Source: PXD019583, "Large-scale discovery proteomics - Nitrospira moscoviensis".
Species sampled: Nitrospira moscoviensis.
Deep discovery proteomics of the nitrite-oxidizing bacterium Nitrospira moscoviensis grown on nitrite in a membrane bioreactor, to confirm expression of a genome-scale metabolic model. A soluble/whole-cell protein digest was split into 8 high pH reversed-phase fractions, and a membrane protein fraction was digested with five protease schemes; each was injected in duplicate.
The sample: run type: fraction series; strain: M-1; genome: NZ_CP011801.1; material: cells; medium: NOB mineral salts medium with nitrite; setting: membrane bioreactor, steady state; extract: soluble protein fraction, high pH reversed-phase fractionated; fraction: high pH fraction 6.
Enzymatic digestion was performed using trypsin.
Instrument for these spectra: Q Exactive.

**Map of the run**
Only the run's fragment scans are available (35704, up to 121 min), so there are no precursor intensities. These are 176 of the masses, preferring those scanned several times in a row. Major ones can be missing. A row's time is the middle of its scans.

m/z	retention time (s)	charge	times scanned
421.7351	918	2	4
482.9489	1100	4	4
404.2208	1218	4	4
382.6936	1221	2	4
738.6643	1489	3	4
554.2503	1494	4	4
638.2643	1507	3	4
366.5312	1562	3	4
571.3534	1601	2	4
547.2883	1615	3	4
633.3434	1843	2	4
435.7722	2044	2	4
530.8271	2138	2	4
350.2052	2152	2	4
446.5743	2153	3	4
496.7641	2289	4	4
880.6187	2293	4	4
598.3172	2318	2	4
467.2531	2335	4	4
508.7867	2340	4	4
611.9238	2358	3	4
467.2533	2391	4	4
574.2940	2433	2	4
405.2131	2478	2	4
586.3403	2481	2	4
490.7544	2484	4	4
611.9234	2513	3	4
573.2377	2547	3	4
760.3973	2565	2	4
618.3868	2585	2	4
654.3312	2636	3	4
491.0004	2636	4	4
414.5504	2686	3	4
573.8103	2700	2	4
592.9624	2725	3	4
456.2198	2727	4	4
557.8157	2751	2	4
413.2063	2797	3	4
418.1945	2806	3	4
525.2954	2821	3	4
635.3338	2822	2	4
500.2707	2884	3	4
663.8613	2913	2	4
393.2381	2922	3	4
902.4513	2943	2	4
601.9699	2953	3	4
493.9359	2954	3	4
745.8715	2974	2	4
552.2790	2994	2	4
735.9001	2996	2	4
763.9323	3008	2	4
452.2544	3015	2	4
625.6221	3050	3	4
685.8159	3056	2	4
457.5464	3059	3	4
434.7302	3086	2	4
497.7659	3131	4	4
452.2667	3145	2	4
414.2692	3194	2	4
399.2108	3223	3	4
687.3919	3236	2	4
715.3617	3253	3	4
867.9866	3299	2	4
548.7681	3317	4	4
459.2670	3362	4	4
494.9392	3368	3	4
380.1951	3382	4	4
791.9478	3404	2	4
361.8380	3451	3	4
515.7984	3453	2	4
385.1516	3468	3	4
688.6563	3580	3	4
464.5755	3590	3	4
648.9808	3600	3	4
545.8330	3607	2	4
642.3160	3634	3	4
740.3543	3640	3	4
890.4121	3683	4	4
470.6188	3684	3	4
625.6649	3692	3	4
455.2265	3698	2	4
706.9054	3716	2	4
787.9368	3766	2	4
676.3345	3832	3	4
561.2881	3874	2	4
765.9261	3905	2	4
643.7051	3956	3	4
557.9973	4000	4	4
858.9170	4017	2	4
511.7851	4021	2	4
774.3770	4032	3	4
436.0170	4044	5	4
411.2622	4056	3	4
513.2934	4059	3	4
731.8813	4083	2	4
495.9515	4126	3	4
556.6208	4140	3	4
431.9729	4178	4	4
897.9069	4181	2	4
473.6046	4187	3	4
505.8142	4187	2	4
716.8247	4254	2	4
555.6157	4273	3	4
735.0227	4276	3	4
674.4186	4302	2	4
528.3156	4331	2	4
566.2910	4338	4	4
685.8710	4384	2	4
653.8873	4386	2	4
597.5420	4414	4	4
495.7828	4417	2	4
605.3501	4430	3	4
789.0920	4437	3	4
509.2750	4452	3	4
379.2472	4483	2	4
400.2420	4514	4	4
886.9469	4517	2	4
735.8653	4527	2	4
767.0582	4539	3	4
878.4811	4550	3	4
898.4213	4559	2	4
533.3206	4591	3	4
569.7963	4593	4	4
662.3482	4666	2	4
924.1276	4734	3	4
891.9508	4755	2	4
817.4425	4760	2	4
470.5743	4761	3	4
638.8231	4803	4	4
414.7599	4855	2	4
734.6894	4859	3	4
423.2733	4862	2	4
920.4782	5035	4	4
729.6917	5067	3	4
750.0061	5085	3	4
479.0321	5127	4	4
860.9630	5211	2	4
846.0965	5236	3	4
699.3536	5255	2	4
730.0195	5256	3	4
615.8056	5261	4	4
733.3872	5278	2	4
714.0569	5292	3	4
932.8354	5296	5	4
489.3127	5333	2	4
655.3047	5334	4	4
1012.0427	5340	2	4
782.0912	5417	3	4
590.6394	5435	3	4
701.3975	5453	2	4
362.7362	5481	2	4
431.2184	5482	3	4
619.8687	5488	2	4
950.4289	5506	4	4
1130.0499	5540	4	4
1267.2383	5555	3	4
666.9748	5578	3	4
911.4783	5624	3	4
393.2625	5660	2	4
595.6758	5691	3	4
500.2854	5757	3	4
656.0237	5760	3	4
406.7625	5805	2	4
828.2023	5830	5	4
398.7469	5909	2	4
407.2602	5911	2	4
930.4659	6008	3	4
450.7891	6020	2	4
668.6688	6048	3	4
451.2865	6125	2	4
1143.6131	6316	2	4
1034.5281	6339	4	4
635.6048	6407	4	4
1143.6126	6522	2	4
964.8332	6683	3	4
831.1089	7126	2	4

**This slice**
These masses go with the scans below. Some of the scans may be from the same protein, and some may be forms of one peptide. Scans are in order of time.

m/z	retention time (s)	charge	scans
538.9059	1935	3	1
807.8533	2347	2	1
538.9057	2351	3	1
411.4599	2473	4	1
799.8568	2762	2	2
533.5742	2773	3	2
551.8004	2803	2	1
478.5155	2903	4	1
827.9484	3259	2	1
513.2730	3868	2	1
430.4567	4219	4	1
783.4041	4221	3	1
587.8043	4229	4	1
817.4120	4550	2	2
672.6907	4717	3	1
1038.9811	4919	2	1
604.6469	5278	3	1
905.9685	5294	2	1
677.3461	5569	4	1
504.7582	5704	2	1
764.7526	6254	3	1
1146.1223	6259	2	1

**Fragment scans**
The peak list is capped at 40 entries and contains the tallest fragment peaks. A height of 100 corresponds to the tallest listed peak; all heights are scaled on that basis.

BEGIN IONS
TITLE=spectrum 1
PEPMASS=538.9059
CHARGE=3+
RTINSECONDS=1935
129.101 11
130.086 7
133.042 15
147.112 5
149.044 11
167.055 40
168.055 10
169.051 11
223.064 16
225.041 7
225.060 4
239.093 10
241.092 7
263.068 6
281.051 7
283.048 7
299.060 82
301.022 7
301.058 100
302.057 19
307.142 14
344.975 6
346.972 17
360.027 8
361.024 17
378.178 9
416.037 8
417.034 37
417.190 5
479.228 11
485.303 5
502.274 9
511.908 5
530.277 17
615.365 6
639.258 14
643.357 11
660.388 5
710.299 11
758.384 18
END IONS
Annotated peaks:
758.384: b6
530.277: b4
133.042: C(cam) immonium
307.142: y2
639.258: y5
129.101: y1-H2O
710.299: y6
479.228: y4
643.357: b5
378.178: y3
130.086: y1-NH3
615.365: a5
417.190: b3
147.112: y1
Candidate sequences: {"MREIIDM(ox)AC(cam)TAC(cam)K": "99%"}
Source protein: Large ribosomal subunit protein bL33 (rpmG, A0A0K2G9K3)

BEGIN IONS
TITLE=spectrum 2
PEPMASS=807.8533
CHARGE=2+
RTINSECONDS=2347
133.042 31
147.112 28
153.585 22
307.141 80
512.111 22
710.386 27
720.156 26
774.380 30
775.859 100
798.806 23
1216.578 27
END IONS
Annotated peaks:
775.859: p-CH4SO++
307.141: y2
133.042: C(cam) immonium
774.380: b6
147.112: y1
710.386: b6-CH4SO
Candidate sequences: {"M(ox)REIIDMAC(cam)TAC(cam)K": "85%", "something else": "15%"}
Source protein: Large ribosomal subunit protein bL33 (rpmG, A0A0K2G9K3)

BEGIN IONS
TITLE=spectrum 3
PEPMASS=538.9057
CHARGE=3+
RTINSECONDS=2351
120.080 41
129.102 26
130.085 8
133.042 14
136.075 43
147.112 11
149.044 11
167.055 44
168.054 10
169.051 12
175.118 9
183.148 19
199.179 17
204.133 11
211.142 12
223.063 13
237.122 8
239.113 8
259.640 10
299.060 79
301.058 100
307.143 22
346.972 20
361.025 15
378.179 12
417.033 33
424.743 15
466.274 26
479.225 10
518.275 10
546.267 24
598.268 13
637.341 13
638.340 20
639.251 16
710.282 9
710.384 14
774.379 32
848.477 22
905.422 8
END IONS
The same precursor as scan 1, but 7 min later. A modification may sit on another residue here, which would move the fragments between the two sites. The peaks in common include scan 1's y1, y2, y3, y4, y5 and y6.
Annotated peaks:
774.379: b6
129.102: y1-H2O
546.267: b4
307.143: y2
639.251: y5
710.384: b6-CH4SO
133.042: C(cam) immonium
378.179: y3
147.112: y1
479.225: y4
518.275: a4
710.282: y6
130.085: y1-NH3
905.422: b7
Candidate sequences: {"M(ox)REIIDMAC(cam)TAC(cam)K": "99%"}
Source protein: Large ribosomal subunit protein bL33 (rpmG, A0A0K2G9K3)

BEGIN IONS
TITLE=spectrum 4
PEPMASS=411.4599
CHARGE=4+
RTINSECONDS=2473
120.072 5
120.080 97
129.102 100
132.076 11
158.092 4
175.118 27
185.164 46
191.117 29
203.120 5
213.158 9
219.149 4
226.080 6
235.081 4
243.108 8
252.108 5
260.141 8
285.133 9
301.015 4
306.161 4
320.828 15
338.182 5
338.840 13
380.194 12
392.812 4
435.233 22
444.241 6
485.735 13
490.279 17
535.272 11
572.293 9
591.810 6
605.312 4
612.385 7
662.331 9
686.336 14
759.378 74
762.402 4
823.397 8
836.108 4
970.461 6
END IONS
Annotated peaks:
120.080: F immonium
191.117: a2
175.118: y1
435.233: y3
686.336: y5
485.735: y7++
535.272: y8++
572.293: y4
823.397: y6
591.810: y9++
970.461: y7
338.182: y2
158.092: y1-NH3
Candidate sequences: {"AFNQLVFHNHPYR": "99%"}
Source protein: Putative Zn-dependent peptidase, M16 family (NITMOv2_4177, A0A0K2GIW3)

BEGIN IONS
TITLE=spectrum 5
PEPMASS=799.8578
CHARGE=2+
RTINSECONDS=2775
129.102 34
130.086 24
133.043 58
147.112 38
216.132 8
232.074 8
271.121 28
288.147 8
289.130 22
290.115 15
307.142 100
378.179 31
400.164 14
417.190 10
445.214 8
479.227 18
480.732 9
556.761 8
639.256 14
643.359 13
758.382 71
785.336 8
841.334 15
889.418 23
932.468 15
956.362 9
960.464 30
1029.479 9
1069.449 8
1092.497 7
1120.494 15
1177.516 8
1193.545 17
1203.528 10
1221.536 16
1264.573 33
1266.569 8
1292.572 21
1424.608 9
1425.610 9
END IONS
Against scan 2, this peptide measures about 15.99 Da lighter. The peaks in common include scan 2's y1 and y2. Shifted by that mass: scan 2's b6 to 758.382.
Annotated peaks:
307.142: y2
758.382: b6
133.043: C(cam) immonium
147.112: y1
129.102: y1-H2O
1264.573: a11
378.179: y3
960.464: b8
271.121: b2-NH3
130.086: y1-NH3
889.418: b7
289.130: y2-H2O
1292.572: b11
479.227: y4
1193.545: a10
1221.536: b10
1120.494: b9
841.334: y7
290.115: y2-NH3
932.468: a8
400.164: b3-NH3
639.256: y5
643.359: b5
1203.528: b10-H2O
417.190: b3
480.732: b8++
956.362: y8
1069.449: y9
232.074: AC(cam) internal
288.147: b2
445.214: b7++
1092.497: a9
Candidate sequences: {"MREIIDMAC(cam)TAC(cam)K": "99%"}
Source protein: Large ribosomal subunit protein bL33 (rpmG, A0A0K2G9K3)

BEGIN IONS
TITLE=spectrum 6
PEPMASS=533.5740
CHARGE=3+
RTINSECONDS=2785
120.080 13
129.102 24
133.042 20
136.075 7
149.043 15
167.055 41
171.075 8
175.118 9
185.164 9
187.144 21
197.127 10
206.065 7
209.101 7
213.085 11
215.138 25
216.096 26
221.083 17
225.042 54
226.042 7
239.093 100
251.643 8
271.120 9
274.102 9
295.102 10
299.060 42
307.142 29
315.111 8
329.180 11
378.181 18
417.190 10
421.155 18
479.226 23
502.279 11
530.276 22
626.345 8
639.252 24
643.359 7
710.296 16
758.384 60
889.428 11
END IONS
The same neutral mass as scan 5, at another charge and at about the same time. Recurring here: that scan's b3, b5, b6, b7, y2, y3, y4 and y5.
Annotated peaks:
758.384: b6
307.142: y2
129.102: y1-H2O
639.252: y5
479.226: y4
530.276: b4
133.042: C(cam) immonium
378.181: y3
710.296: y6
502.279: a4
889.428: b7
417.190: b3
271.120: b2-NH3
209.101: b3++
643.359: b5
Candidate sequences: {"MREIIDMAC(cam)TAC(cam)K": "99%"}
Source protein: Large ribosomal subunit protein bL33 (rpmG, A0A0K2G9K3)

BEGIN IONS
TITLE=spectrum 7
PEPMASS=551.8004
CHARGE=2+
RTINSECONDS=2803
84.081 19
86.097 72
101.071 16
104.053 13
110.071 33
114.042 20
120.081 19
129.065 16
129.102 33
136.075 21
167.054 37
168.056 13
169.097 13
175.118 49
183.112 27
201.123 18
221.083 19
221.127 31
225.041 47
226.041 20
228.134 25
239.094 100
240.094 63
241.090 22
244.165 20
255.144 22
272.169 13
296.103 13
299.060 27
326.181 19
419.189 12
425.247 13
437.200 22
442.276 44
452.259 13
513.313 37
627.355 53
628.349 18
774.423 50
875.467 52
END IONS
Annotated peaks:
86.097: L/I immonium
627.355: y6
875.467: y8
774.423: y7
175.118: y1
442.276: y4
513.313: y5
228.134: b3
120.081: F immonium
101.071: a2
129.065: b2
425.247: y4-NH3
Candidate sequences: {"GAVTFNAPLGR": "99%"}
Source protein: UDP-N-acetylenolpyruvoylglucosamine reductase (murB, A0A0K2G802)

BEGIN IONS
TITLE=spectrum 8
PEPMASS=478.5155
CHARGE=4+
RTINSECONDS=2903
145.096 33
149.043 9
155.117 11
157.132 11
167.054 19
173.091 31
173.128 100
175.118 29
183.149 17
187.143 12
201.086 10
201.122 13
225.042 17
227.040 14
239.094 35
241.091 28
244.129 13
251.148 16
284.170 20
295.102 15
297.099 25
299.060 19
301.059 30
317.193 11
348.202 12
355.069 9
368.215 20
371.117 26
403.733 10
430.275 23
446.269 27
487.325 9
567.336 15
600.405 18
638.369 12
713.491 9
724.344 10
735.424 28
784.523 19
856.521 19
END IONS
Annotated peaks:
173.128: a2
175.118: y1
735.424: y7
430.275: y4
284.170: y5++
368.215: y7++
567.336: y5
201.122: b2
638.369: y6
348.202: PLH internal
317.193: y3
403.733: y8++
Candidate sequences: {"SLPLHLQAGADAPAHLAAR with an M+2 precursor": "90%"}
Source protein: DNA ligase (ligA, A0A0K2GCN1)

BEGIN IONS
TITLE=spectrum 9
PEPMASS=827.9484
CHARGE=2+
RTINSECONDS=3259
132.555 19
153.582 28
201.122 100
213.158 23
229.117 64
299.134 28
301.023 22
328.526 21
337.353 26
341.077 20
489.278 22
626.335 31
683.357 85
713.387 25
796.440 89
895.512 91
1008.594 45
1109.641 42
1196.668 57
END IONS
Annotated peaks:
201.122: a2
895.512: y9
796.440: y8
683.357: y7
229.117: b2
1196.668: y12
1008.594: y10
1109.641: y11
626.335: y6
713.387: y14++
213.158: IV internal
489.278: y5
Candidate sequences: {"DLTQSTIVLGHGGISR with an M+1 precursor": "99%"}
Source protein: Putative Zn-dependent peptidase, M16 family (NITMOv2_4177, A0A0K2GIW3)

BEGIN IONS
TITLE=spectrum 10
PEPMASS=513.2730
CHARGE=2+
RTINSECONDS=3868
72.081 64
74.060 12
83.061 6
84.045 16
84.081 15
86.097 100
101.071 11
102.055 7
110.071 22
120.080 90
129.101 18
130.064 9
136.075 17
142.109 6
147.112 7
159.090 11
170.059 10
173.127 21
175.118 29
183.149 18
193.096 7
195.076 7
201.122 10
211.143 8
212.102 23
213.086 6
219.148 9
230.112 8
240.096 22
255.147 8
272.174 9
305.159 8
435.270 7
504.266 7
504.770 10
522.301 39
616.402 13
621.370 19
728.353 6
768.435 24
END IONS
Annotated peaks:
86.097: L/I immonium
120.080: F immonium
72.081: V immonium
522.301: y4
175.118: y1
768.435: y6
240.096: b2-H2O
173.127: SL-CO internal
621.370: y5
84.045: E-H2O immonium
101.071: a1
201.122: SL internal
230.112: a2
305.159: y2-NH3
504.266: p-H2O++
102.055: E immonium
435.270: y3
Candidate sequences: {"QEFVSLFR": "99%"}
Source protein: Putative ABC transporter, auxiliary component, ATP-dependent toluene efflux transporter (NITMOv2_0724, A0A0K2G898)

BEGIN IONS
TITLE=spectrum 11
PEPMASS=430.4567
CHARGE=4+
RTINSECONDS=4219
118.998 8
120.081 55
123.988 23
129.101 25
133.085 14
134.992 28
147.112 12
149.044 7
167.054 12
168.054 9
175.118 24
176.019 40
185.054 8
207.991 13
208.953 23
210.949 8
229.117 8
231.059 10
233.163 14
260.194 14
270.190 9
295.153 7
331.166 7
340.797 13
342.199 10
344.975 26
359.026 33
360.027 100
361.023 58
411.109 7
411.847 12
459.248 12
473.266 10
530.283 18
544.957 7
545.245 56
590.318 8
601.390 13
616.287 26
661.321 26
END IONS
Annotated peaks:
545.245: b4
120.081: F immonium
661.321: y5
616.287: b5
175.118: y1
530.283: y4
459.248: y3
270.190: b2
331.166: y5++
295.153: y2-NH3
Candidate sequences: {"RLC(cam)DAIDDVMAFHR": "99%"}
Source protein: DNA ligase (ligA, A0A0K2GCN1)

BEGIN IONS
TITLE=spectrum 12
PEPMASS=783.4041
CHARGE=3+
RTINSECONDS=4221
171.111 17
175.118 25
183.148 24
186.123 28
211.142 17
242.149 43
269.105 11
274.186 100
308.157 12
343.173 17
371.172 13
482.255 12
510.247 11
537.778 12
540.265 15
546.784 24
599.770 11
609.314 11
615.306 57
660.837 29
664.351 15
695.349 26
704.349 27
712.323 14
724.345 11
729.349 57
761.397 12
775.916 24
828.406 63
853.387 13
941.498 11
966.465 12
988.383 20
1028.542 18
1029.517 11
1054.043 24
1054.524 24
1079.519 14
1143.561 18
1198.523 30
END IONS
Annotated peaks:
274.186: y2
828.406: y7
729.349: y6
615.306: y5
242.149: b2
660.837: b11++
704.349: b12++
695.349: b12-H2O++
175.118: y1
546.784: b9++
1054.043: y18++
1143.561: y10
1028.542: y9
664.351: b5
712.323: y6-NH3
761.397: b6
308.157: y5++
537.778: b9-H2O++
941.498: y8
Candidate sequences: {"IQHERPMLSLDSLVNPEDVR": "99%"}
Source protein: DNA ligase (ligA, A0A0K2GCN1)
Probable second peptide in the scan: GLAMHVDELGKPLC(cam)PC(cam)NFYK [z=3] - b2 171.111, b5 510.247, b6 609.314, b7 724.345, b8 853.387, b9 966.465

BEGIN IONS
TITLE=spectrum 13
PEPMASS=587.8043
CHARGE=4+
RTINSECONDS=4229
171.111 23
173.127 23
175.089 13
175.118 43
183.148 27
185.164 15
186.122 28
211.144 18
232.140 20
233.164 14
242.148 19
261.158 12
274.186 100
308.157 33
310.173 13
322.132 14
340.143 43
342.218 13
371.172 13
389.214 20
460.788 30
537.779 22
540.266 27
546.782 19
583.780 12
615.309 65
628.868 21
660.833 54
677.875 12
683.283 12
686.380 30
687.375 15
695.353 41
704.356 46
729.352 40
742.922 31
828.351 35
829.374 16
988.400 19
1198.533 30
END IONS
Same neutral mass as scan 12, at another charge and at about the same time. The peaks in common include that scan's b9++, b11++, b12++, y1, y2, y5, y5++ and y6.
Annotated peaks:
274.186: y2
615.309: y5
660.833: b11++
704.356: b12++
175.118: y1
695.353: b12-H2O++
729.352: y6
308.157: y5++
537.779: b9-H2O++
389.214: y3
546.782: b9++
242.148: b2
Candidate sequences: {"IQHERPMLSLDSLVNPEDVR": "90%"}
Source protein: DNA ligase (ligA, A0A0K2GCN1)

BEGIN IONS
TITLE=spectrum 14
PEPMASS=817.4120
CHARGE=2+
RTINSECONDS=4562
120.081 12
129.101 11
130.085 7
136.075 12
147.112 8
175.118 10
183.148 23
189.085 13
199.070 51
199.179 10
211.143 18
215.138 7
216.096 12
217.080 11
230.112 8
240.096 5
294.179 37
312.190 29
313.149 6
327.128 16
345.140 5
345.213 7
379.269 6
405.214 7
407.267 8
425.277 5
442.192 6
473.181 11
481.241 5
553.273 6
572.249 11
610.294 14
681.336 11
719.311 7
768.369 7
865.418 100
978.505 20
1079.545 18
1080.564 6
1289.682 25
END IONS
Annotated peaks:
865.418: y8
199.070: b2-H2O
294.179: y2
312.190: PLT internal
1289.682: y12
183.148: PL-CO internal
978.505: y9
1079.545: y10
211.143: PL internal
327.128: b3-H2O
610.294: y5
189.085: a2
120.081: F immonium
216.096: SAG internal
217.080: b2
473.181: PSAGC(cam) internal
681.336: y6
129.101: y1-H2O
572.249: PSAGC(cam)V internal
230.112: TQ internal
147.112: y1
130.085: y1-NH3
768.369: y7
215.138: LT internal
313.149: PSAG internal
442.192: b4
553.273: y4
345.140: b3
481.241: y9-NH3++
Candidate sequences: {"DTQPLTLPSAGC(cam)VFK": "99%"}
Source protein: UDP-N-acetylenolpyruvoylglucosamine reductase (murB, A0A0K2G802)

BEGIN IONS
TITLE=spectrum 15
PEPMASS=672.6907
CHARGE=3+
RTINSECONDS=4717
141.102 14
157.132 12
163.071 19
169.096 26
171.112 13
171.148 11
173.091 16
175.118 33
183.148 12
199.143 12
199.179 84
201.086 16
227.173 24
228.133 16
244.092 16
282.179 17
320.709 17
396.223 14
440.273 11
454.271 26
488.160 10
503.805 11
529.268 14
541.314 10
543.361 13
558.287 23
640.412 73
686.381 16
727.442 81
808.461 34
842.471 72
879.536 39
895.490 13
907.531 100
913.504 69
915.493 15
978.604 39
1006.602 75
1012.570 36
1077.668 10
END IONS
Annotated peaks:
199.179: a2
227.173: b2
558.287: y6
163.071: y2
686.381: y7
Candidate sequences: {"ILNEDEFKELVKPALNSG": "60%", "something else": "40%"}
Source protein: DNA ligase (ligA, A0A0K2GCN1), if the peptide is right
Probable second peptide in the scan: AEALRPLGVVVADSPALALR [z=3] - y1 175.118, b2 201.086, y5 543.361, y6 640.412, y7 727.442, y8 842.471, b9 907.531, y9 913.504, b10 1006.602

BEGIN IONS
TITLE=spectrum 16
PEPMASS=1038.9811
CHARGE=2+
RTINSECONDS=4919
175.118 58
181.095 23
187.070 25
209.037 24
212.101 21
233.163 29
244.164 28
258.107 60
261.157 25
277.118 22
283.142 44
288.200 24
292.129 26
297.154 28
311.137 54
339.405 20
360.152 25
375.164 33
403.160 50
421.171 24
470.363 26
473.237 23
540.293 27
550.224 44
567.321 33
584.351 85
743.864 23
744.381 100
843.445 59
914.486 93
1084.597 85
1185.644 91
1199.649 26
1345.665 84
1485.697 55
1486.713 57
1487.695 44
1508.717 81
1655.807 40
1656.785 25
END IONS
Annotated peaks:
744.381: y6
914.486: y8
1185.644: y11
584.351: y5
1084.597: y10
1345.665: y12
1508.717: y13
258.107: b3
843.445: y7
175.118: y1
311.137: YF internal
403.160: b4-H2O
550.224: b5-H2O
283.142: YF-CO internal
1655.807: y14
567.321: y5-NH3
297.154: PAQ internal
292.129: GAY internal
187.070: b2
421.171: b4
288.200: y2
Candidate sequences: {"EGAYFYC(cam)TGLAVC(cam)PAQLR with an M+1 precursor": "99%"}
Source protein: DNA ligase (ligA, A0A0K2GCN1)

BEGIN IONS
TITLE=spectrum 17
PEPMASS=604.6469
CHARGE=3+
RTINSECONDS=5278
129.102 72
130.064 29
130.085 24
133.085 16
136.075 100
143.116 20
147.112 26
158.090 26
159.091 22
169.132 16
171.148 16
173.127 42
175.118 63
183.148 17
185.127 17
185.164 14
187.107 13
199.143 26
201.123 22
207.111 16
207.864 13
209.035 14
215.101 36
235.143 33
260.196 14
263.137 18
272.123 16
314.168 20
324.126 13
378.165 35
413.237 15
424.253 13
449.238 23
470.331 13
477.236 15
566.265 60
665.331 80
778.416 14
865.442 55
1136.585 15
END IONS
Annotated peaks:
136.075: Y immonium
665.331: y5
175.118: y1
566.265: y4
865.442: y7
173.127: SL-CO internal
215.101: DV internal
378.165: b3
235.143: a2
199.143: VV internal
158.090: y1-NH3
449.238: a4
201.123: SL internal
314.168: DVV internal
263.137: b2
171.148: VV-CO internal
272.123: VDG internal
413.237: DVVV internal
477.236: b4
778.416: y6
187.107: VS internal
Candidate sequences: {"VYDVVVDGVSLVNNYR with an M+1 precursor": "99%"}
Source protein: Putative ABC transporter, auxiliary component, ATP-dependent toluene efflux transporter (NITMOv2_0724, A0A0K2G898)

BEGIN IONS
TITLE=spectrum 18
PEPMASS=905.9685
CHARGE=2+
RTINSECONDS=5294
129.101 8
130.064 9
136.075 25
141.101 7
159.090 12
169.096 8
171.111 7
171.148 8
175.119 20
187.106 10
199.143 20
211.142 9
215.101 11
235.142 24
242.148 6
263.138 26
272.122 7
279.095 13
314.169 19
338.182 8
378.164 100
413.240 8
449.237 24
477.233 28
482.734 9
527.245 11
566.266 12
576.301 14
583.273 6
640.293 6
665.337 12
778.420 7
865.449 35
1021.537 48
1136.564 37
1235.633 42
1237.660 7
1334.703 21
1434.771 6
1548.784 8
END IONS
Annotated peaks:
378.164: b3
1021.537: y9
1235.633: y11
1136.564: y10
865.449: y7
477.233: b4
263.138: b2
136.075: Y immonium
449.237: a4
235.142: a2
1334.703: y12
175.119: y1
199.143: VV internal
314.169: DVV internal
576.301: b5
279.095: YD internal
566.266: y4
665.337: y5
215.101: DV internal
187.106: VS internal
413.240: DVVV internal
338.182: y2
171.148: VV-CO internal
1548.784: y14
169.096: VS-H2O internal
778.420: y6
272.122: VDG internal
Candidate sequences: {"VYDVVVDGVSLVNNYR": "99%"}
Source protein: Putative ABC transporter, auxiliary component, ATP-dependent toluene efflux transporter (NITMOv2_0724, A0A0K2G898)

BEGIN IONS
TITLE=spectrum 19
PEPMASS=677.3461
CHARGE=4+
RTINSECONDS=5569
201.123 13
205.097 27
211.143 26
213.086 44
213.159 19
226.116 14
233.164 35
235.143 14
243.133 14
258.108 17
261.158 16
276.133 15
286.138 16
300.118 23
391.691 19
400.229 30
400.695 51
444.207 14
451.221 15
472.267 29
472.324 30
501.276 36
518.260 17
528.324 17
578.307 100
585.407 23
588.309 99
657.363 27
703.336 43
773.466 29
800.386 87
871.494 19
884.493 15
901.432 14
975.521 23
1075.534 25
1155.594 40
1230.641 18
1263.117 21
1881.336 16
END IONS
Annotated peaks:
588.309: y5
800.386: y7
400.695: y7++
213.086: PD internal
703.336: y6
1155.594: b10-NH3
501.276: y4
233.164: a2
300.118: PDS internal
391.691: y7-H2O++
213.159: LV internal
518.260: b4
258.108: QE internal
261.158: b2
286.138: SPT internal
276.133: FQ internal
451.221: y8++
243.133: EL internal
901.432: y8
201.123: VT internal
Candidate sequences: {"LFQELVELEAAHPDLVTPDSPTQR with an M+1 precursor": "90%"}
Source protein: DNA ligase (ligA, A0A0K2GCN1)

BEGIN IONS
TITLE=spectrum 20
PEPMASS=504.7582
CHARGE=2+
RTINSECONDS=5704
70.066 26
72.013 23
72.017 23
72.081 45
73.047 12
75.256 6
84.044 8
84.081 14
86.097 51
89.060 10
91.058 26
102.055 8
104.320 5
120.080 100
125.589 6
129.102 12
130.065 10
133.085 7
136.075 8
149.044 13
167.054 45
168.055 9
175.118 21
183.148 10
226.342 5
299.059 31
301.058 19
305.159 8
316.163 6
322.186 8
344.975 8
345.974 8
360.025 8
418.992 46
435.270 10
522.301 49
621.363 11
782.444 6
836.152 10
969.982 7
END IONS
Compared with scan 10, this peptide measures about 17.03 Da lighter. Recurring here: scan 10's y1, y3, y4 and y5.
Annotated peaks:
120.080: F immonium
86.097: L/I immonium
522.301: y4
72.081: V immonium
175.118: y1
621.363: y5
435.270: y3
322.186: y2
102.055: E immonium
84.044: a1
305.159: y2-NH3
Candidate sequences: {"(pyro)-QEFVSLFR": "99%"}
Source protein: Putative ABC transporter, auxiliary component, ATP-dependent toluene efflux transporter (NITMOv2_0724, A0A0K2G898)

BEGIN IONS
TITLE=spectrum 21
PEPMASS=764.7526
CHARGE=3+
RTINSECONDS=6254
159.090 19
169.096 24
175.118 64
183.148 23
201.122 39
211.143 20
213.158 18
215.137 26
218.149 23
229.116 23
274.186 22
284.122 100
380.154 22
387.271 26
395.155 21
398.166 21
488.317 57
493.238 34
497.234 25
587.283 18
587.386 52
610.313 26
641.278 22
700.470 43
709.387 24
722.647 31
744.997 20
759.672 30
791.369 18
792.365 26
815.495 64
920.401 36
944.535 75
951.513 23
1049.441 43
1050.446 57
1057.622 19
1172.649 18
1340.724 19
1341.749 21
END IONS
Annotated peaks:
284.122: PAD internal
944.535: y8
815.495: y7
175.118: y1
488.317: y4
587.386: y5
700.470: y6
201.122: VT internal
493.238: b6-H2O
610.313: b7
215.137: TL internal
387.271: y3
169.096: PA internal
229.116: VE internal
951.513: b10
274.186: y2
641.278: PADIED internal
1057.622: y9
213.158: VL internal
1172.649: y10
Candidate sequences: {"IGGPADVLVEPADIEDLVTLVR with an M+1 precursor": "99%"}
Source protein: UDP-N-acetylenolpyruvoylglucosamine reductase (murB, A0A0K2G802)

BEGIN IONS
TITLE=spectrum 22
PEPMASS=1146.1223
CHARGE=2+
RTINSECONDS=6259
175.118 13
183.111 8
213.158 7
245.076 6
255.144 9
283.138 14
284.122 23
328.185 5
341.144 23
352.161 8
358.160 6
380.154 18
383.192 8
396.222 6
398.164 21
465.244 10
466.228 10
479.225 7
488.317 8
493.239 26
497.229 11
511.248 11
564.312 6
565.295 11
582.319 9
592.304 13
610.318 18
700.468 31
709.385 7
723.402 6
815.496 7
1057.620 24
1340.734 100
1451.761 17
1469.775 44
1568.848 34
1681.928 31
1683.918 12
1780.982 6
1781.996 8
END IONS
Annotated peaks:
1340.734: y12
1469.775: y13
1568.848: y14
1681.928: y15
700.468: y6
493.239: b6-H2O
1057.620: y9
284.122: PAD internal
341.144: GPAD internal
610.318: b7
1451.761: y13-H2O
283.138: GGPA internal
592.304: b7-H2O
175.118: y1
511.248: b6
582.319: a7
1781.996: y16 13C
488.317: y4
383.192: PADV internal
213.158: VL internal
815.496: y7
723.402: b8
245.076: ED internal
396.222: b5
1780.982: y16
358.160: DIE internal
328.185: DVL internal
Candidate sequences: {"IGGPADVLVEPADIEDLVTLVR": "99%"}
Source protein: UDP-N-acetylenolpyruvoylglucosamine reductase (murB, A0A0K2G802)

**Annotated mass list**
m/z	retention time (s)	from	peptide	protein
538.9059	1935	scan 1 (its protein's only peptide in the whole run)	MREIIDM(ox)AC(cam)TAC(cam)K	rpmG (rests on one peptide)
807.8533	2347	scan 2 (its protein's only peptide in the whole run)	M(ox)REIIDMAC(cam)TAC(cam)K	rpmG (rests on one peptide)
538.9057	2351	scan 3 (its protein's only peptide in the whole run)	M(ox)REIIDMAC(cam)TAC(cam)K	rpmG (rests on one peptide)
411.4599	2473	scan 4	AFNQLVFHNHPYR	Putative Zn-dependent peptidase, M16 family (A0A0K2GIW3)
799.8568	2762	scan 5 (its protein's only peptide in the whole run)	MREIIDMAC(cam)TAC(cam)K	rpmG (rests on one peptide)
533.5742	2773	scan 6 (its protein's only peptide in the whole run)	MREIIDMAC(cam)TAC(cam)K	rpmG (rests on one peptide)
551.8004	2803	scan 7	GAVTFNAPLGR	murB
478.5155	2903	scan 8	SLPLHLQAGADAPAHLAAR with an M+2 precursor	ligA
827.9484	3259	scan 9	DLTQSTIVLGHGGISR with an M+1 precursor	Putative Zn-dependent peptidase, M16 family (A0A0K2GIW3)
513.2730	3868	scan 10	QEFVSLFR	Putative ABC transporter, auxiliary component, ATP-dependent toluene efflux transporter (A0A0K2G898)
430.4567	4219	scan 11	RLC(cam)DAIDDVMAFHR	ligA
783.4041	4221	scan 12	IQHERPMLSLDSLVNPEDVR	ligA
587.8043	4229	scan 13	IQHERPMLSLDSLVNPEDVR	ligA
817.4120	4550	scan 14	DTQPLTLPSAGC(cam)VFK	murB
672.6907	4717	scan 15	ILNEDEFKELVKPALNSG (uncertain)	ligA, if the peptide is right
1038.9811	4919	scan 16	EGAYFYC(cam)TGLAVC(cam)PAQLR with an M+1 precursor	ligA
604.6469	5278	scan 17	VYDVVVDGVSLVNNYR with an M+1 precursor	Putative ABC transporter, auxiliary component, ATP-dependent toluene efflux transporter (A0A0K2G898)
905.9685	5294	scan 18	VYDVVVDGVSLVNNYR	Putative ABC transporter, auxiliary component, ATP-dependent toluene efflux transporter (A0A0K2G898)
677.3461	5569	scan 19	LFQELVELEAAHPDLVTPDSPTQR with an M+1 precursor	ligA
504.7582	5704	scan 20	(pyro)-QEFVSLFR	Putative ABC transporter, auxiliary component, ATP-dependent toluene efflux transporter (A0A0K2G898)
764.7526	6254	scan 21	IGGPADVLVEPADIEDLVTLVR with an M+1 precursor	murB
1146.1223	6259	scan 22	IGGPADVLVEPADIEDLVTLVR	murB

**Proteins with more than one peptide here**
- Scans 4 and 9: 2 peptides of Putative Zn-dependent peptidase, M16 family (NITMOv2_4177, A0A0K2GIW3). These scans cover residues 185-197 and 279-294 of its 461 residues.
- Scans 7, 14, 21 and 22: 3 peptides of UDP-N-acetylenolpyruvoylglucosamine reductase (murB, A0A0K2G802). These scans cover residues 30-40, 46-67 and 226-240 of its 314 residues.
- Scans 8, 11, 12, 13, 16 and 19: 5 peptides of DNA ligase (ligA, A0A0K2GCN1). These scans cover residues 73-96, 108-127, 188-206, 292-305 and 452-469 of its 707 residues. Scan 15 may belong here too.
- Scans 10, 17, 18 and 20: 2 peptides of Putative ABC transporter, auxiliary component, ATP-dependent toluene efflux transporter (NITMOv2_0724, A0A0K2G898). These scans cover residues 108-115 and 174-189 of its 220 residues.